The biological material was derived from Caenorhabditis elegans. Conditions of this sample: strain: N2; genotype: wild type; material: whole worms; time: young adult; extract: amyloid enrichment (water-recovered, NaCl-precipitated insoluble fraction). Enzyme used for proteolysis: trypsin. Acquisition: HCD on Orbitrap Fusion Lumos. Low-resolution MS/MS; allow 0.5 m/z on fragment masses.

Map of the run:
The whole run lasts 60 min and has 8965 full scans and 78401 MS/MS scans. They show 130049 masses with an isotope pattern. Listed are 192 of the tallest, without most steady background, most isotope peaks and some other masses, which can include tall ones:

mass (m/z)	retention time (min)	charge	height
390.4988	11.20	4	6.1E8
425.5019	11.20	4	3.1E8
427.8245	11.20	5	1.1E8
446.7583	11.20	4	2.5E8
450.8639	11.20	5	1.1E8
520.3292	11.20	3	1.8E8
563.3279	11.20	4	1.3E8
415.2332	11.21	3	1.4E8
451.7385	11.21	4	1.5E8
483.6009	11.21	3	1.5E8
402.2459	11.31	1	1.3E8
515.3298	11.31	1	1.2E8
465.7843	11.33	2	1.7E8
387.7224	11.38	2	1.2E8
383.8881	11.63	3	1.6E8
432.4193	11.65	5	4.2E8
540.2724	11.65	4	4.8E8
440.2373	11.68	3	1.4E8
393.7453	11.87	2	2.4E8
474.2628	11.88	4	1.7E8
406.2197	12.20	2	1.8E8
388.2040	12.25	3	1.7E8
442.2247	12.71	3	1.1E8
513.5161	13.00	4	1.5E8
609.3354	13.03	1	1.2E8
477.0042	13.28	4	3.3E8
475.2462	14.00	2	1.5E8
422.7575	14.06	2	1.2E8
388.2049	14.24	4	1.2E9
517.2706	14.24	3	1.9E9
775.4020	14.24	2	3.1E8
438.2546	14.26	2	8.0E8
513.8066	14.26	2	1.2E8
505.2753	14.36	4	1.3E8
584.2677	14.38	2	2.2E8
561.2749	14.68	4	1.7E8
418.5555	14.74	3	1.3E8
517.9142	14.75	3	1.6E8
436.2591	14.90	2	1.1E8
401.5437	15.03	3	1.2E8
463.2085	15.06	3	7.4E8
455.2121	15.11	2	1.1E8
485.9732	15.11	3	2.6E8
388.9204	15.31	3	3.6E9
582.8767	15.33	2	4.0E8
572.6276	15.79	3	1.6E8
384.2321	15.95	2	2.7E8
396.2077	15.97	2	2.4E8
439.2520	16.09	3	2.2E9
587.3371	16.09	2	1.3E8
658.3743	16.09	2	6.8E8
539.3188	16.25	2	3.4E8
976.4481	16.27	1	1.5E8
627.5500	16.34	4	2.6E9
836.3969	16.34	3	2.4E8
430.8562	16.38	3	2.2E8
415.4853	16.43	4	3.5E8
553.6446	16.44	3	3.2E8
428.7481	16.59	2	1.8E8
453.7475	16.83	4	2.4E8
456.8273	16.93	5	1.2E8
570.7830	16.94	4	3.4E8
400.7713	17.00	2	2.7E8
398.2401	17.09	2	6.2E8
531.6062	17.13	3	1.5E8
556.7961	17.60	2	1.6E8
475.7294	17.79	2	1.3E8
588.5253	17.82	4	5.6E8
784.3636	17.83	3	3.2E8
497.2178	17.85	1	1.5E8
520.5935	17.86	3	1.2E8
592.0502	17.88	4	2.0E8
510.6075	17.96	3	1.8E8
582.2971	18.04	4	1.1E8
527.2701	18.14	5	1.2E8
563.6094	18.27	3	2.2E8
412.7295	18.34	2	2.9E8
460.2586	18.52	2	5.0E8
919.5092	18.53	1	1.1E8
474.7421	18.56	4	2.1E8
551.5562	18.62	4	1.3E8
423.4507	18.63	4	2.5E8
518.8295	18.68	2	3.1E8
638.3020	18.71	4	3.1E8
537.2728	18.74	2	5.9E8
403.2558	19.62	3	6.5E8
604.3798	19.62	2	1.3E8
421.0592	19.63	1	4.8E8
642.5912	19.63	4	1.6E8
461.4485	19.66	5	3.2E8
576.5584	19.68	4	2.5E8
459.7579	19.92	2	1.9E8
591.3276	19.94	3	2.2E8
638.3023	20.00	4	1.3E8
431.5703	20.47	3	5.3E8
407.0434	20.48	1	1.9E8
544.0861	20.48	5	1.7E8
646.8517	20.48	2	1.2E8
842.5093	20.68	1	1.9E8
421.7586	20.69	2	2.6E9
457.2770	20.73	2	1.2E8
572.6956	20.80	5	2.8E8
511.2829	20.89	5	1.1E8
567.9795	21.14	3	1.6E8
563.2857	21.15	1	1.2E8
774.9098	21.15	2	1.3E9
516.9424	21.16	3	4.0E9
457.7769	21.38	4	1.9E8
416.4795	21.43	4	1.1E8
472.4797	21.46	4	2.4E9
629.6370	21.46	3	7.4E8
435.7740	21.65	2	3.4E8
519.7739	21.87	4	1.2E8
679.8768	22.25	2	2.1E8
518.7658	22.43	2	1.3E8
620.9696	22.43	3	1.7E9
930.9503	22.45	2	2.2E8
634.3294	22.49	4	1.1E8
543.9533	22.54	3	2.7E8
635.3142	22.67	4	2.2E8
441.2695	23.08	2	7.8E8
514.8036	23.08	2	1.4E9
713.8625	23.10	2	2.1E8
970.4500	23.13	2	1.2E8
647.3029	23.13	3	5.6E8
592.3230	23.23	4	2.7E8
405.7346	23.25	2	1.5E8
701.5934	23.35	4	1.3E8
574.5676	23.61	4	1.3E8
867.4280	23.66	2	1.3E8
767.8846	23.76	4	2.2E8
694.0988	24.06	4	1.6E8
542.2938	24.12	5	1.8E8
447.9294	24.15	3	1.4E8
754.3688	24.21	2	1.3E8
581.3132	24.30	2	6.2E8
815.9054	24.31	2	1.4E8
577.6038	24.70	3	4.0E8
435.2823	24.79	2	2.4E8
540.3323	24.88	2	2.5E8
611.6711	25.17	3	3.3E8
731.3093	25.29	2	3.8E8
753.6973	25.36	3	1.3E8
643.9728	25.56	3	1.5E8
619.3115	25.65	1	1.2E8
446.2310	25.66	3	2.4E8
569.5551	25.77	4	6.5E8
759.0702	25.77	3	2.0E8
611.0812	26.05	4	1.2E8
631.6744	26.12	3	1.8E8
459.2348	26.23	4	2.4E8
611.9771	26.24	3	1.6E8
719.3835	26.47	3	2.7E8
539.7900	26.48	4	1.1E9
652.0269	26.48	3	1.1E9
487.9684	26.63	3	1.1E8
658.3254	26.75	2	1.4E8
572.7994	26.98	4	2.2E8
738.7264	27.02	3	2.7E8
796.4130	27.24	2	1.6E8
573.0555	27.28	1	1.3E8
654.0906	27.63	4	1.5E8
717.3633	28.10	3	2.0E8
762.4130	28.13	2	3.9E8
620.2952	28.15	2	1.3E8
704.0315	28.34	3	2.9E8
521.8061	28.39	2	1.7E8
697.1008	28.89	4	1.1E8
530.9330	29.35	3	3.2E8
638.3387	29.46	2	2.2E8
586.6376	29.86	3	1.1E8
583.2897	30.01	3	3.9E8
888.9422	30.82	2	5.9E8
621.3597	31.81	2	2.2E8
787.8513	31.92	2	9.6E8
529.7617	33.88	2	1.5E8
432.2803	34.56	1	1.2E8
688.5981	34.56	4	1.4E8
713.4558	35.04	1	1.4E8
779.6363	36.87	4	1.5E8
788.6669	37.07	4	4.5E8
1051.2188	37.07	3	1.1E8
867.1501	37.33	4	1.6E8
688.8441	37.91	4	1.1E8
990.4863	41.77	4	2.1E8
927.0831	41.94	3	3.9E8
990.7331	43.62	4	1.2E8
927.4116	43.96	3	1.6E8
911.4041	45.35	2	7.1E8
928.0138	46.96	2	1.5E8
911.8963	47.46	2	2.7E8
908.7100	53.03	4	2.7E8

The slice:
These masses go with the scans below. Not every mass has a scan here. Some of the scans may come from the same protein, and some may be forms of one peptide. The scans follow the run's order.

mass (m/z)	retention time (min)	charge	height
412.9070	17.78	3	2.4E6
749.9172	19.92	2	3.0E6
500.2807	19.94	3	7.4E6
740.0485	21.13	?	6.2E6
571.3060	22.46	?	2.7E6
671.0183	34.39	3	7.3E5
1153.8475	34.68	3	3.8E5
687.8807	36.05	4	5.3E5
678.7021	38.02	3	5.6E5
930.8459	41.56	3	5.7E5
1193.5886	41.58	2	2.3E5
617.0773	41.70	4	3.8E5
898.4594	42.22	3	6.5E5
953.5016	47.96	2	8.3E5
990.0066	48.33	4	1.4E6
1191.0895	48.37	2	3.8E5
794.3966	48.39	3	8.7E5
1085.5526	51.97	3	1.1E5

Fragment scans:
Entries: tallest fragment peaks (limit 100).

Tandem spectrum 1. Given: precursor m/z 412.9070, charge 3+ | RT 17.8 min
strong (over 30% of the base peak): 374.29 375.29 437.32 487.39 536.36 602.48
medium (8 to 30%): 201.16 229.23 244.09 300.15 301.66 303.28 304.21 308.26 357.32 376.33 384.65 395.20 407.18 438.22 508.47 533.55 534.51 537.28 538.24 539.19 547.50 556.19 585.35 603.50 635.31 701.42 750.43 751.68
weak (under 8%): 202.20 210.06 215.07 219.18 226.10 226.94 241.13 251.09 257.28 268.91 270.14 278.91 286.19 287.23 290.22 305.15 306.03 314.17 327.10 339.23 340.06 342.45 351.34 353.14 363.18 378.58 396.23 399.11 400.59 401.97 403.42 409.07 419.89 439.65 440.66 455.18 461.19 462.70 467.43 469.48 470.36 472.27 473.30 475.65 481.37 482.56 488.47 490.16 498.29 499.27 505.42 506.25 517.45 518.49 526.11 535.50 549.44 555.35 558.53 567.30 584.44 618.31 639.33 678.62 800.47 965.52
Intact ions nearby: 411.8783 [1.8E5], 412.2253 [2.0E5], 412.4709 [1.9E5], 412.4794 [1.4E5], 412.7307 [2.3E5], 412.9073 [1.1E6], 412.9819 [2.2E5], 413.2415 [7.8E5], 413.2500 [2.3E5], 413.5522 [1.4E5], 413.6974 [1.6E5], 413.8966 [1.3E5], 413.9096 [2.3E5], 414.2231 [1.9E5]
What each peak is: 303.28 -> y2 | 374.29 -> y3 | 487.39 -> y4 | 602.48 -> y5 | 301.66 -> y5^2 | 701.42 -> y6 | 800.47 -> y7 | 308.26 -> b3 | 437.32 -> b4 | 536.36 -> b5 | 635.31 -> b6 | 750.43 -> b7 | 357.32 -> y3-NH3 | 585.35 -> y5-NH3 | 290.22 -> b3-H2O | 407.18 -> prec-H2O^3 | 438.22 -> b4+i | 488.47 -> y4+i | 537.28 -> b5+i | 603.50 -> y5+i
Top candidate: HGIEVVDIAKR
P(correct): 0.99
From: Glycine cleavage system P protein (gldc-1, Q21962)

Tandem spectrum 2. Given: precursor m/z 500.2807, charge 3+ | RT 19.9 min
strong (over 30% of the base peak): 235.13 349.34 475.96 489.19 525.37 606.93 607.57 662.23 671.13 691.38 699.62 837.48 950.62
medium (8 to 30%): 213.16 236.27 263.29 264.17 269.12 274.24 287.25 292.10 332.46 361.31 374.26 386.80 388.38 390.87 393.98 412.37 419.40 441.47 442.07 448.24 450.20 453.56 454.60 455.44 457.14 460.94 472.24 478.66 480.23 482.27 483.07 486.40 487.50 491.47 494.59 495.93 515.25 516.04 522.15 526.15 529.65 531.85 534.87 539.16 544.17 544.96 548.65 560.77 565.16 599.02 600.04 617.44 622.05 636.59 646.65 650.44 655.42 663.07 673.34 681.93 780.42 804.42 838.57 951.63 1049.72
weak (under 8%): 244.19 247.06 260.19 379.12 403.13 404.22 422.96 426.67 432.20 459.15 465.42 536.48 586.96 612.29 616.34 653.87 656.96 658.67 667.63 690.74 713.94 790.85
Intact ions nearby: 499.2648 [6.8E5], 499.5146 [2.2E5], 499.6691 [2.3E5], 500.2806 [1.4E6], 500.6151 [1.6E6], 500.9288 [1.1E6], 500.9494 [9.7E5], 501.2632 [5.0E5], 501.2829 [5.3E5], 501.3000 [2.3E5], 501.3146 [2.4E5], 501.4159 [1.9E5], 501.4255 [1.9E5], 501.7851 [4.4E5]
What each peak is: 260.19 -> y2 | 361.31 -> y3 | 489.19 -> y4 | 617.44 -> y5 | 780.42 -> y6 | 390.87 -> y6^2 | 837.48 -> y7 | 419.40 -> y7^2 | 950.62 -> y8 | 475.96 -> y8^2 | 1049.72 -> y9 | 525.37 -> y9^2 | 606.93 -> y10^2 | 671.13 -> y11^2 | 699.62 -> y12^2 | 287.25 -> b3 | 450.20 -> b4 | 662.23 -> b6 | 269.12 -> b3-H2O | 432.20 -> b4-H2O | 494.59 -> prec-H2O^3 | 663.07 -> b6+i | 838.57 -> y7+i | 951.63 -> y8+i
Top candidate: TGQYVLGYKQTLK
P(correct): 0.99
From: Large ribosomal subunit protein eL30 (rpl-30, Q9XWS4)

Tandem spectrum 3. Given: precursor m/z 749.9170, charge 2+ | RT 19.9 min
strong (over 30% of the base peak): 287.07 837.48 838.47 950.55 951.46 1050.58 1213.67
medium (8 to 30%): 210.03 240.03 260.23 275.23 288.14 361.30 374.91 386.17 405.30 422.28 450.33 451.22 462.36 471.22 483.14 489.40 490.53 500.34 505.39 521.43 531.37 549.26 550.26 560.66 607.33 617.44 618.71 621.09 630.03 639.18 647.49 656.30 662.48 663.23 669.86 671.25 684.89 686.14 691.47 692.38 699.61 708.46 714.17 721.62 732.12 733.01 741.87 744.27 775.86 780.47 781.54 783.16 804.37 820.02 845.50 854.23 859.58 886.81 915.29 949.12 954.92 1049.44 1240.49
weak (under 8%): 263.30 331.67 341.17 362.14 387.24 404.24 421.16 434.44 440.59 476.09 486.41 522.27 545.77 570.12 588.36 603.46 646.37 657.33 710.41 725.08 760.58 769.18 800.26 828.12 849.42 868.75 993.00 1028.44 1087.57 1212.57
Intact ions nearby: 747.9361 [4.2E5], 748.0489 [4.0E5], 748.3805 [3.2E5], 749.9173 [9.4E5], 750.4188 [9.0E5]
The same neutral mass as scan 2, at another charge and at about the same time. The peaks in common include scan 2's y3, y4, y5, y6, y7, y8, y9 and y12^2.
What each peak is: 260.23 -> y2 | 361.30 -> y3 | 489.40 -> y4 | 617.44 -> y5 | 780.47 -> y6 | 837.48 -> y7 | 950.55 -> y8 | 1049.44 -> y9 | 1212.57 -> y10 | 699.61 -> y12^2 | 287.07 -> b3 | 450.33 -> b4 | 549.26 -> b5 | 662.48 -> b6 | 531.37 -> b5-H2O | 422.28 -> a4
Top candidate: TGQYVLGYKQTLK
P(correct): 0.99
From: Large ribosomal subunit protein eL30 (rpl-30, Q9XWS4)

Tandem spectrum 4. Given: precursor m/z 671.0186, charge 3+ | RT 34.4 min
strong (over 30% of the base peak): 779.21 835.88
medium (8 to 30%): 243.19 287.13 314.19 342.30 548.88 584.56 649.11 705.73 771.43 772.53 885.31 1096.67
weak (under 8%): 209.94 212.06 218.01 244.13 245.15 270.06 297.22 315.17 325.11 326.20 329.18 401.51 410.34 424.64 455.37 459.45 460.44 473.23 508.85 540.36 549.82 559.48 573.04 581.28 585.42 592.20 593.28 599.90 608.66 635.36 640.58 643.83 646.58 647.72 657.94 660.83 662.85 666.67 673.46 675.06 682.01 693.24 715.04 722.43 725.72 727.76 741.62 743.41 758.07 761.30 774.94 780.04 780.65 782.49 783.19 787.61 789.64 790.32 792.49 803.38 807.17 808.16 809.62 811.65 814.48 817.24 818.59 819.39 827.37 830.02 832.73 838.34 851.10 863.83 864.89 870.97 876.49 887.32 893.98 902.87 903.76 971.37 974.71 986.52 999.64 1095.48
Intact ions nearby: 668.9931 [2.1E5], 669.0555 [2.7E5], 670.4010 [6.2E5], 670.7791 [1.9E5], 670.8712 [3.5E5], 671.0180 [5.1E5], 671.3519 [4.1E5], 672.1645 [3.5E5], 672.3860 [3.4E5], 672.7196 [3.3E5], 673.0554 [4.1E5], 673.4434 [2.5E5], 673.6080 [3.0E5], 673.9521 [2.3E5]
What each peak is: 287.13 -> y4^2 | 999.64 -> y8 | 1096.67 -> y9 | 548.88 -> y9^2 | 649.11 -> y11^2 | 705.73 -> y12^2 | 779.21 -> y13^2 | 835.88 -> y14^2 | 885.31 -> y15^2 | 243.19 -> b3 | 342.30 -> b4 | 455.37 -> b5 | 314.19 -> a4
Top candidate: AGNVLFLEAPRDVGYSFR
P(correct): 0.99
From: Carboxypeptidase (ctsa-2, Q94269)

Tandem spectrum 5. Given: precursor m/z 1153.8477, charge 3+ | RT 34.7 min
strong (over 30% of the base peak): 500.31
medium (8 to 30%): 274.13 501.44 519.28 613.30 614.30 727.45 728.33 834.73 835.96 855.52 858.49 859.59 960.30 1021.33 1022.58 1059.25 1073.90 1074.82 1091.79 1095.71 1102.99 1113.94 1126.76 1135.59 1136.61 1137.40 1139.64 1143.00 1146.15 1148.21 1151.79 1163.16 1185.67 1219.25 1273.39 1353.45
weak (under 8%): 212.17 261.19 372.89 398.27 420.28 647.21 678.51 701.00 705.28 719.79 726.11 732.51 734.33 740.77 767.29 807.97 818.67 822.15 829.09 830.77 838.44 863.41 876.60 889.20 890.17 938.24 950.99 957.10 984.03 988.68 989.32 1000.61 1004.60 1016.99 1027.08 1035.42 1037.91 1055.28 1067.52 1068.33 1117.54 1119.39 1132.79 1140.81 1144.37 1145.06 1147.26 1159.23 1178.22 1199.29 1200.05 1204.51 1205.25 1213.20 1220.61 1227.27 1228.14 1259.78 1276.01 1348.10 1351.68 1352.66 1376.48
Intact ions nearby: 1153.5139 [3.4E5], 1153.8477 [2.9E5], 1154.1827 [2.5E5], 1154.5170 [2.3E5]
What each peak is: 274.13 -> y2 | 500.31 -> y4 | 613.30 -> y5 | 727.45 -> y6 | 858.49 -> y7 | 1135.59 -> y9 | 1351.68 -> y11 | 519.28 -> b4 | 734.33 -> b6 | 1136.61 -> b10 | 1117.54 -> y9-H2O | 1022.58 -> y18-H2O^2 | 1021.33 -> b9 or y8 | 501.44 -> y4+i | 614.30 -> y5+i | 728.33 -> y6+i
Top candidate: KINYQSTDAN(+0.98)GGFTC(+57.02)FSGASSENYMNLPEVR as its M+1 isotope
P(correct): 0.50
Alternatives: KINYQSTDANGGFTC(+57.02)FSGASSENYMN(+0.98)LPEVR as its M+1 isotope (0.20); KINYQSTDANGGFTC(+57.02)FSGASSEN(+0.98)YMNLPEVR as its M+1 isotope (0.15)
From: Carboxypeptidase (ctsa-2, Q94269)

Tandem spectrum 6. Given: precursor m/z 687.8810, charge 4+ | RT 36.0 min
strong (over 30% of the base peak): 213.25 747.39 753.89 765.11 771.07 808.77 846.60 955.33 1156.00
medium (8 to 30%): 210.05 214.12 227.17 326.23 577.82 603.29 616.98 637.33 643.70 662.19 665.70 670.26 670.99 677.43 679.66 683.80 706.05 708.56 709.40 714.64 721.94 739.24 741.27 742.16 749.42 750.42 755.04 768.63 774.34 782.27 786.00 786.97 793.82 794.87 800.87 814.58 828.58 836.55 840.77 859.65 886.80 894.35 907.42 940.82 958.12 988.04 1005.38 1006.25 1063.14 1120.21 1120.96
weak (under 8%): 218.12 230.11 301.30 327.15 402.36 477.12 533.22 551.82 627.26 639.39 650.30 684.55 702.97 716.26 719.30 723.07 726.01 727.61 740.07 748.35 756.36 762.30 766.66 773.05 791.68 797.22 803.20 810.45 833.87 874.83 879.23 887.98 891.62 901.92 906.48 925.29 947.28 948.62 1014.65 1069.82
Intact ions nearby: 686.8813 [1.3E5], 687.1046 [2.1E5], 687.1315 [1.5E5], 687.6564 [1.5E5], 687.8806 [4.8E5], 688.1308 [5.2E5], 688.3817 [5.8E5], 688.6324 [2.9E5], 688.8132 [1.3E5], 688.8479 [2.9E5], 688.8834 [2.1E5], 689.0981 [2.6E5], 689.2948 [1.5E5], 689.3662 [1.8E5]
What each peak is: 218.12 -> y2 | 533.22 -> y5 | 859.65 -> y7 | 906.48 -> y15^2 | 955.33 -> y16^2 | 637.33 -> y16^3 | 670.99 -> y17^3 | 1063.14 -> y18^2 | 709.40 -> y18^3 | 1120.21 -> y19^2 | 747.39 -> y19^3 | 1156.00 -> y20^2 | 771.07 -> y20^3 | 808.77 -> y21^3 | 846.60 -> y22^3 | 213.25 -> b2 | 326.23 -> b3
Top candidate: LVIIANN(+0.98)TPPLRKSEIEYYAMLAK
P(correct): 0.85
Alternatives: LVIIAN(+0.98)NTPPLRKSEIEYYAMLAK (0.10)
The site of the modification is ambiguous.
From: Large ribosomal subunit protein eL30 (rpl-30, Q9XWS4)

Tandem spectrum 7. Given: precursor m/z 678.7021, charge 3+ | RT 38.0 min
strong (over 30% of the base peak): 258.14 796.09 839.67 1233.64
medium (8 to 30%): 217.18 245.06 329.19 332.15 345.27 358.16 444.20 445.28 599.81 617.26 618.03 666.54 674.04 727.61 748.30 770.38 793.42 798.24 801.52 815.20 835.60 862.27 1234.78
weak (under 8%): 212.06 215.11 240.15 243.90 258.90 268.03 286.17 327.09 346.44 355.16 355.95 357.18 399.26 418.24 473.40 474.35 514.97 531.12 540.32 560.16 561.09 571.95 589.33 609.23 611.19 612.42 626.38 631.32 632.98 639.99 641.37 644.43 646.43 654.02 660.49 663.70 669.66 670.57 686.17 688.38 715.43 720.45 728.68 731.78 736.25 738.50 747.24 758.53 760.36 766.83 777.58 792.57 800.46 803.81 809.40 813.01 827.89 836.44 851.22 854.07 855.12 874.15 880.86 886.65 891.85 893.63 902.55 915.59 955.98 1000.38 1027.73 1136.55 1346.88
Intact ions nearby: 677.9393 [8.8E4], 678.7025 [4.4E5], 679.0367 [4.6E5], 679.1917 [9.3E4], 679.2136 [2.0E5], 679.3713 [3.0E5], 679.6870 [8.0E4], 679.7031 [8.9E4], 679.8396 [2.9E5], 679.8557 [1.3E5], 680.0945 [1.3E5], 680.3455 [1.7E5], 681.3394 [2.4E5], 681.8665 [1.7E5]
What each peak is: 589.33 -> y5 | 835.60 -> y7 | 1136.55 -> y10 | 1233.64 -> y11 | 617.26 -> y11^2 | 796.09 -> y14^2 | 839.67 -> y15^2 | 258.14 -> b3 | 357.18 -> b4 | 444.20 -> b5 | 801.52 -> b8 | 240.15 -> b3-H2O | 329.19 -> y3-NH3 or a4 | 674.04 -> y12^2 or b13^2 | 836.44 -> y7+i | 1234.78 -> y11+i
Top candidate: AADVSPFLPSTLFVDQAKK
P(correct): 0.99
From: Carboxypeptidase (ctsa-2, Q94269)

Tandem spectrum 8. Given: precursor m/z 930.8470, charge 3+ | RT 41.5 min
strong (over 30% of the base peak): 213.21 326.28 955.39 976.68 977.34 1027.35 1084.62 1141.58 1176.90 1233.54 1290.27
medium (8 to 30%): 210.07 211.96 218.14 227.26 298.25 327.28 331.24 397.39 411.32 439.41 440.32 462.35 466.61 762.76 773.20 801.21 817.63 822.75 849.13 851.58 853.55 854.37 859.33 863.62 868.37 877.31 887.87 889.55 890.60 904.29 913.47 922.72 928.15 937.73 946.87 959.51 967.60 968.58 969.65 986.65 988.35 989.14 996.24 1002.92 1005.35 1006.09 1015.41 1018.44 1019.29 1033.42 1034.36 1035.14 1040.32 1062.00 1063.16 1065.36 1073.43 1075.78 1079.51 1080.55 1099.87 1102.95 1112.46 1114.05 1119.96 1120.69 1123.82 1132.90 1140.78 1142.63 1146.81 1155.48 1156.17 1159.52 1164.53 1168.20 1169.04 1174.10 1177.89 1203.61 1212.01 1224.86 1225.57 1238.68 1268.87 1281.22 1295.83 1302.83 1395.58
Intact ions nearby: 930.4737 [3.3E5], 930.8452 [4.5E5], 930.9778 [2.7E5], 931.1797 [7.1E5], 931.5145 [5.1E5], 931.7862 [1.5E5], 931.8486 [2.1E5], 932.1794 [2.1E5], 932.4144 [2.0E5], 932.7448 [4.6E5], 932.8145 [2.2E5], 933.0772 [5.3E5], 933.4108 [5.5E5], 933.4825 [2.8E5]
Against scan 6, this peptide measures about 42.02 Da heavier. Shared peaks include that scan's b2, b3, y2 and y7. Shifted by that mass, divided by the ion's charge: that scan's y16^2 to 976.68, y19^2 to 1141.58, y20^2 to 1176.90.
What each peak is: 218.14 -> y2 | 331.24 -> y3 | 462.35 -> y4 | 859.33 -> y7 | 988.35 -> y8 | 928.15 -> y15^2 | 976.68 -> y16^2 | 1027.35 -> y17^2 | 1141.58 -> y19^2 | 1176.90 -> y20^2 | 1233.54 -> y21^2 | 213.21 -> b2 | 326.28 -> b3 | 439.41 -> b4 | 1146.81 -> b11 | 1302.83 -> b12 | 298.25 -> a3
Top candidate: LVIIANNTPPLRK(+43.01)SEIEYYAMLAK
P(correct): 0.90
From: Large ribosomal subunit protein eL30 (rpl-30, Q9XWS4)

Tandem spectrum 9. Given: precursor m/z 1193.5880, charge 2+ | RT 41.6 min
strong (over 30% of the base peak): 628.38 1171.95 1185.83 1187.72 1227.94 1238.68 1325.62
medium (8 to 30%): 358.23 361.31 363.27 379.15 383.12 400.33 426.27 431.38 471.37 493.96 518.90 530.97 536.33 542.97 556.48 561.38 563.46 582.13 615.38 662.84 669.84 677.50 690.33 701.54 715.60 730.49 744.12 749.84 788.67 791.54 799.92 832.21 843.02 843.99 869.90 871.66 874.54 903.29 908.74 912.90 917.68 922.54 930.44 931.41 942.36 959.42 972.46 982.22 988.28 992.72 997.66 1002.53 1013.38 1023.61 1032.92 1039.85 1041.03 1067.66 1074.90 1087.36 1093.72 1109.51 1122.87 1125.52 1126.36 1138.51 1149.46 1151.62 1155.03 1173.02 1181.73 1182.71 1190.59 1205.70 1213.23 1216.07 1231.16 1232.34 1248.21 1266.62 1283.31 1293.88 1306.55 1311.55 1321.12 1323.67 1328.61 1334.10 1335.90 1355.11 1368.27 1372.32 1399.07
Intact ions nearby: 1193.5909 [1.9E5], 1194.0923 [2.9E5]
What each peak is: nothing assigned
Top candidate: no confident match

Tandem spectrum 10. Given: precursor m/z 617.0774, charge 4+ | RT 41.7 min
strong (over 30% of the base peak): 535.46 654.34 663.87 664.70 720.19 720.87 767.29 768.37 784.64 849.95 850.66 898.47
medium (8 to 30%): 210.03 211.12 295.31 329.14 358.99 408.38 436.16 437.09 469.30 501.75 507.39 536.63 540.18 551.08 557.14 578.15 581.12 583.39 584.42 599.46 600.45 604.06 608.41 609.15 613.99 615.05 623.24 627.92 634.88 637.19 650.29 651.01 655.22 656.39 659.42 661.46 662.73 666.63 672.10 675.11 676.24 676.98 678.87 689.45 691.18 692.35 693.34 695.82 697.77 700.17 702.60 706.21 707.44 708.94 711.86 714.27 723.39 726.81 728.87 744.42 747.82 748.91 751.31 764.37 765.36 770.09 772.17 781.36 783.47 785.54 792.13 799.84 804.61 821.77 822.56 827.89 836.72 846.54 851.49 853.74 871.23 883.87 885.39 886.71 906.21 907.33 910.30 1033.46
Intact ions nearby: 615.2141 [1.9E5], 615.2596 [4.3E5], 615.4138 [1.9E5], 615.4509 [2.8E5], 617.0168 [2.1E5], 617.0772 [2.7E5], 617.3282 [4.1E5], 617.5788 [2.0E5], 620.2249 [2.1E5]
What each peak is: 469.30 -> y3 | 583.39 -> y4 | 654.34 -> y5 | 767.29 -> y6 | 898.47 -> y7 | 436.16 -> b5 | 535.46 -> b6 | 663.87 -> b14^2 | 720.19 -> b15^2 | 784.64 -> b16^2 | 849.95 -> b17^2 | 536.63 -> b6+i | 584.42 -> y4+i | 655.22 -> y5+i
Top candidate: GAGHLVPTDRPGPALQMIANFFR
P(correct): 0.99
From: Carboxypeptidase (ctsa-2, Q94269)

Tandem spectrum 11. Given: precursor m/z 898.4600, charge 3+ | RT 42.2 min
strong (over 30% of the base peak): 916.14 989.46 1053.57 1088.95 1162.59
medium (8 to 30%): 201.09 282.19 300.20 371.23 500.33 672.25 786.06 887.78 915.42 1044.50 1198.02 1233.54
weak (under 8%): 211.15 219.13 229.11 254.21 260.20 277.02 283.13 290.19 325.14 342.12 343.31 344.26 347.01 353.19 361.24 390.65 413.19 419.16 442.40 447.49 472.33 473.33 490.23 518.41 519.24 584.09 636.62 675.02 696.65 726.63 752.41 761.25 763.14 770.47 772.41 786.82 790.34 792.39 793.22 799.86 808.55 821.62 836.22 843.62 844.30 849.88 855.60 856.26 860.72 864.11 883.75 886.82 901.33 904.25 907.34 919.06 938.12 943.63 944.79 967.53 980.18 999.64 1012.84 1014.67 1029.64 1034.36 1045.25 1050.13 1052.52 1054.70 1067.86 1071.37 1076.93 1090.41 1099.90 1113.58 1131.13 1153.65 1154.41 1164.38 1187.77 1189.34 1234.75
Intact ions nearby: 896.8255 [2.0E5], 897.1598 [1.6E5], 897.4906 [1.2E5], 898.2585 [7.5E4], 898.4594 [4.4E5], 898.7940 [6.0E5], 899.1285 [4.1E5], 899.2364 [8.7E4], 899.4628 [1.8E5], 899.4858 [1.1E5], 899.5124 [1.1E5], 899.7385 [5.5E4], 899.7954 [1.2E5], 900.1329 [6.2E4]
What each peak is: 672.25 -> y12^2 | 786.06 -> y14^2 | 915.42 -> y17^2 | 989.46 -> y18^2 | 1088.95 -> y20^2 | 1162.59 -> y21^2 | 1198.02 -> y22^2 | 1233.54 -> y23^2 | 229.11 -> b2 | 300.20 -> b3 | 371.23 -> b4 | 282.19 -> b3-H2O | 500.33 -> b5-H2O | 201.09 -> a2 | 1044.50 -> y19-H2O^2 or y19-NH3^2
Top candidate: EVAAFAQFGSDLDASTQQLLNRGVR
P(correct): 0.90
From: ATP synthase subunit alpha, mitochondrial (atp-1, Q9XXK1)

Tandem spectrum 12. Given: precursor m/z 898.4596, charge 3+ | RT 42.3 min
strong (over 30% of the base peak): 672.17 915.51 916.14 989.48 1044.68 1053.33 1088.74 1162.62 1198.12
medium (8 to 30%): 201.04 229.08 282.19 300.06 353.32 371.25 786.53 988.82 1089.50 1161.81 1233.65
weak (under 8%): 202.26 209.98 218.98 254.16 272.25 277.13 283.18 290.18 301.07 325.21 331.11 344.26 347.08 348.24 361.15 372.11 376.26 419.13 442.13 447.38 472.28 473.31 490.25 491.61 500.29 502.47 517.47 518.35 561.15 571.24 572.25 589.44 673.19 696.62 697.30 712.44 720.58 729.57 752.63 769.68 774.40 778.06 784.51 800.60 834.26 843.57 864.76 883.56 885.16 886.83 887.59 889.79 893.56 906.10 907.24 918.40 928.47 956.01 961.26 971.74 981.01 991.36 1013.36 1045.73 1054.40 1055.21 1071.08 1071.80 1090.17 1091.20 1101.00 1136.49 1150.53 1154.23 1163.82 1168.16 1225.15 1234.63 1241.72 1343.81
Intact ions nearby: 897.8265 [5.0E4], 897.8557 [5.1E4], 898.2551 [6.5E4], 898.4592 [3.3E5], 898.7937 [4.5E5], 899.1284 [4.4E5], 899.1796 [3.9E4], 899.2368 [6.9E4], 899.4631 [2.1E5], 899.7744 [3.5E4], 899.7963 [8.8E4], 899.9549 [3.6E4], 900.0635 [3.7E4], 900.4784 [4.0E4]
Same precursor as scan 11 and at about the same time. Recurring here: that scan's b2, b3, b4, y12^2, y17^2, y18^2 and y20^2.
What each peak is: 331.11 -> y3 | 672.17 -> y12^2 | 843.57 -> y15^2 | 915.51 -> y17^2 | 989.48 -> y18^2 | 1053.33 -> y19^2 | 1088.74 -> y20^2 | 1161.81 -> y21^2 | 229.08 -> b2 | 300.06 -> b3 | 371.25 -> b4 | 282.19 -> b3-H2O | 353.32 -> b4-H2O | 201.04 -> a2 | 372.11 -> b4+i
Top candidate: EVAAFAQFGSDLDASTQQLLNRGVR
P(correct): 0.99
From: ATP synthase subunit alpha, mitochondrial (atp-1, Q9XXK1)

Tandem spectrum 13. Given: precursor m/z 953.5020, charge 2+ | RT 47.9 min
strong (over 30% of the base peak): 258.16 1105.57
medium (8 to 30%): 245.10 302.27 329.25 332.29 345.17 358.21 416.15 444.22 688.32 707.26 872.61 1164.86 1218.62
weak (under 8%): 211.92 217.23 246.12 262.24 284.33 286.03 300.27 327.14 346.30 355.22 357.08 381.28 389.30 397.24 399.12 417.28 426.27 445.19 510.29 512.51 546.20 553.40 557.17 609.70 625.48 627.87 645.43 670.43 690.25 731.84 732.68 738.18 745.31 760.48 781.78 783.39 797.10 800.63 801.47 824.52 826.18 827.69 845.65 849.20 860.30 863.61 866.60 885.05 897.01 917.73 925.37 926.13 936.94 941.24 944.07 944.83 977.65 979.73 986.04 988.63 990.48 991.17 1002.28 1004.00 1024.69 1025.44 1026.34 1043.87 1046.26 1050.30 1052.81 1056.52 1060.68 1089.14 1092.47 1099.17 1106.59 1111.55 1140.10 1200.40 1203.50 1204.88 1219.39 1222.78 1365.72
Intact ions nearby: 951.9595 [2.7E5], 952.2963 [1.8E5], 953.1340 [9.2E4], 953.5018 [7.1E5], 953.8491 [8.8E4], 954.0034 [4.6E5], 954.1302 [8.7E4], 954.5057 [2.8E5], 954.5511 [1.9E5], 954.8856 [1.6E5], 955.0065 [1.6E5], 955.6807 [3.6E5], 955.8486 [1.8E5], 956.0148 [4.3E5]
Compared with scan 7, the neutral mass is about 128.10 Da lighter. The peaks in common include that scan's b3, b4, b5 and b8. Shifted by that mass: scan 7's y7 to 707.26 (y6 here), y11 to 1105.57 (y10 here).
What each peak is: 707.26 -> y6 | 1105.57 -> y10 | 1218.62 -> y11 | 1365.72 -> y12 | 258.16 -> b3 | 357.08 -> b4 | 444.22 -> b5 | 688.32 -> b7 | 801.47 -> b8 | 990.48 -> y9-H2O | 426.27 -> b5-H2O | 783.39 -> b8-H2O | 416.15 -> a5 | 329.25 -> a4 or y3-NH3 | 445.19 -> b5+i | 1106.59 -> y10+i
Top candidate: AADVSPFLPSTLFVDQAK
P(correct): 0.98
From: Carboxypeptidase (ctsa-2, Q94269)

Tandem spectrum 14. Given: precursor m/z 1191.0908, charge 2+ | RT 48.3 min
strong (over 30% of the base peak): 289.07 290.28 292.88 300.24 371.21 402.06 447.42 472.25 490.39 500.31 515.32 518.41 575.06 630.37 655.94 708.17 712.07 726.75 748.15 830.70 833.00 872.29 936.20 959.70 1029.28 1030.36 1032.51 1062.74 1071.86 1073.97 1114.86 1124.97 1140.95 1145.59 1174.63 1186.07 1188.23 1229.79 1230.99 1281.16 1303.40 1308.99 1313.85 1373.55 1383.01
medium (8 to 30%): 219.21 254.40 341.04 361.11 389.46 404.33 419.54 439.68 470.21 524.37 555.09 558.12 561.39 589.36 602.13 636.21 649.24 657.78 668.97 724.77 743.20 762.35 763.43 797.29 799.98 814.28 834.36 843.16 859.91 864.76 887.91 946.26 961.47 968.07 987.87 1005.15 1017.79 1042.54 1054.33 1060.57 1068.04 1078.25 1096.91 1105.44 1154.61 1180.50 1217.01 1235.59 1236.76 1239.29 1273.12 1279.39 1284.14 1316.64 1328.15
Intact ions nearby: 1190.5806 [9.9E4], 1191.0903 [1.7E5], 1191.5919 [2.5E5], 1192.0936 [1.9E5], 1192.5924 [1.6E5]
Compared with scan 12, this peptide measures about 312.19 Da lighter. Recurring here: that scan's b3 and b4. Shifted by that mass, divided by the ion's charge: that scan's y18^2 to 833.00 (y15^2 here).
What each peak is: 289.07 -> y2 | 402.06 -> y3 | 515.32 -> y4 | 872.29 -> y7 | 959.70 -> y8 | 1030.36 -> y9 | 1145.59 -> y10 | 1373.55 -> y12 | 833.00 -> y15^2 | 300.24 -> b3 | 371.21 -> b4 | 518.41 -> b5 | 589.36 -> b6 | 1105.44 -> b11-H2O | 561.39 -> a6
Top candidate: EVAAFAQFGSDLDASTQQLLNR
P(correct): 0.99
From: ATP synthase subunit alpha, mitochondrial (atp-1, Q9XXK1)

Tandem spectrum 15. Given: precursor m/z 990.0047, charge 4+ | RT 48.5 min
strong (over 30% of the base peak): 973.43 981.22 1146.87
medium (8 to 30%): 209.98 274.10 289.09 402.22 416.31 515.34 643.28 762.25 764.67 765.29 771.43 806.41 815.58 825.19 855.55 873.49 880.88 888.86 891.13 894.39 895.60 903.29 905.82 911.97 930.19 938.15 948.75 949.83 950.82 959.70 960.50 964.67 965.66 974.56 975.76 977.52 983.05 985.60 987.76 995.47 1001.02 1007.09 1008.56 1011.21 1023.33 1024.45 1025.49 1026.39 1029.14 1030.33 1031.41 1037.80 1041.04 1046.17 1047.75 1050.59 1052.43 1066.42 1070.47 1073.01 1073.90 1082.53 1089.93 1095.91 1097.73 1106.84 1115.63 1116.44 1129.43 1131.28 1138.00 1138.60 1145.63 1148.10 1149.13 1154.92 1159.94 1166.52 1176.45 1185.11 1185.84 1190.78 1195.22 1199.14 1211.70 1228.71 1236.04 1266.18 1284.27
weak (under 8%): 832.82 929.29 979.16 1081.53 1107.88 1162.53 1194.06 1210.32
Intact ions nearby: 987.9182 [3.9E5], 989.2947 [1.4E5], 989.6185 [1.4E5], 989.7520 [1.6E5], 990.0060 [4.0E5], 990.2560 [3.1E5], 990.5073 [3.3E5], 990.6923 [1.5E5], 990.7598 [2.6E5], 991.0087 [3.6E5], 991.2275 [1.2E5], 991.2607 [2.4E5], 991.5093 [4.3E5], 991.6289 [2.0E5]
What each peak is: 289.09 -> y2 | 402.22 -> y3 | 515.34 -> y4 | 643.28 -> y5 | 771.43 -> y6 | 959.70 -> y8 | 1145.63 -> y10 | 973.43 -> b18^2 | 1082.53 -> b20^2 | 1146.87 -> b21^2 | 960.50 -> y8+i
Top candidate: QVAGSMKLELAQYREVAAFAQFGSDLDASTQQLLNR as its M+1 isotope
P(correct): 0.90
From: ATP synthase subunit alpha, mitochondrial (atp-1, Q9XXK1)

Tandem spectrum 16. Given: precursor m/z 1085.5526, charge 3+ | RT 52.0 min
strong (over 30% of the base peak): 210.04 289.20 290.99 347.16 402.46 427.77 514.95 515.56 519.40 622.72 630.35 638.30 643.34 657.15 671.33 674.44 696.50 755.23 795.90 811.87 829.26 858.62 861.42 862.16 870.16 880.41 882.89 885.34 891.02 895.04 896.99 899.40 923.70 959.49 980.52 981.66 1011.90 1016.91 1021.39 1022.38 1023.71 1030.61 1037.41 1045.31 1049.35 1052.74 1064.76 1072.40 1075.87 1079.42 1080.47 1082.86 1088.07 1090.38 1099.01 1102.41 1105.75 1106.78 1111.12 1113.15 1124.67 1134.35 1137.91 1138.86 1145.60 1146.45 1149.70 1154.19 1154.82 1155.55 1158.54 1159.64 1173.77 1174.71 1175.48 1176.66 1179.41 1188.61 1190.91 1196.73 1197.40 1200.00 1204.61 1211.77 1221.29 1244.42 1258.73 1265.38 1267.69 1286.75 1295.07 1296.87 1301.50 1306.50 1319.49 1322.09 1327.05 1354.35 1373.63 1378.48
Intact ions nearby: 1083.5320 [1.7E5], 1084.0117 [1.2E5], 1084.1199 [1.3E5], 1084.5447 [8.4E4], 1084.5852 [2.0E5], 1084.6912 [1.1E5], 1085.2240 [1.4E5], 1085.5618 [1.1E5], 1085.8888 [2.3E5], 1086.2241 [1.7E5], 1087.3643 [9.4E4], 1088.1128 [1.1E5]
Compared with scan 14, the neutral mass is about 873.47 Da heavier. Recurring here: scan 14's y2, y8, y9, y10 and y12.
What each peak is: 289.20 -> y2 | 643.34 -> y5 | 959.49 -> y8 | 1030.61 -> y9 | 1145.60 -> y10 | 1258.73 -> y11 | 1373.63 -> y12 | 896.99 -> y16^2 | 795.90 -> b14^2 | 1113.15 -> b20^2
Top candidate: LELAQYREVAAFAQFGSDLDASTQQLLNR
P(correct): 0.99
From: ATP synthase subunit alpha, mitochondrial (atp-1, Q9XXK1)

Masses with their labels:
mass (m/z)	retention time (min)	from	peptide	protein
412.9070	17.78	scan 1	HGIEVVDIAKR	gldc-1
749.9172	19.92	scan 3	TGQYVLGYKQTLK	rpl-30
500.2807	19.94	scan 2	TGQYVLGYKQTLK	rpl-30
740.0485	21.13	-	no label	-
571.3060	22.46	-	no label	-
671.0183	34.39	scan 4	AGNVLFLEAPRDVGYSFR	ctsa-2
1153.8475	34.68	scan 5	KINYQSTDAN(+0.98)GGFTC(+57.02)FSGASSENYMNLPEVR as its M+1 isotope (uncertain)	ctsa-2
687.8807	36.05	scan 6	LVIIANN(+0.98)TPPLRKSEIEYYAMLAK (site uncertain)	rpl-30
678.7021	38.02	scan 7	AADVSPFLPSTLFVDQAKK	ctsa-2
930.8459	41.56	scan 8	LVIIANNTPPLRK(+43.01)SEIEYYAMLAK	rpl-30
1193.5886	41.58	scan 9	no label	-
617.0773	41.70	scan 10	GAGHLVPTDRPGPALQMIANFFR	ctsa-2
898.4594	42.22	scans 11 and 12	EVAAFAQFGSDLDASTQQLLNRGVR	atp-1
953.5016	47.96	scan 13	AADVSPFLPSTLFVDQAK	ctsa-2
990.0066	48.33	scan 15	QVAGSMKLELAQYREVAAFAQFGSDLDASTQQLLNR as its M+1 isotope	atp-1
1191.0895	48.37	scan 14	EVAAFAQFGSDLDASTQQLLNR	atp-1
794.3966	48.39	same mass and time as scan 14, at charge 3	EVAAFAQFGSDLDASTQQLLNR	atp-1
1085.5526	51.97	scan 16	LELAQYREVAAFAQFGSDLDASTQQLLNR	atp-1

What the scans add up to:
- Scans 2, 3, 6 and 8: 2 peptides of Large ribosomal subunit protein eL30 (rpl-30, Q9XWS4). These scans cover residues 26-38 and 47-70 of its 115 residues.
- Scans 4, 5, 7, 10 and 13: 5 peptides of Carboxypeptidase (ctsa-2, Q94269). These scans cover residues 1024-1046, 1220-1237 and 1440-1488 of its 2314 residues.
- Scans 11, 12, 14, 15 and 16: 4 peptides of ATP synthase subunit alpha, mitochondrial (atp-1, Q9XXK1). These scans cover residues 413-451 of its 538 residues.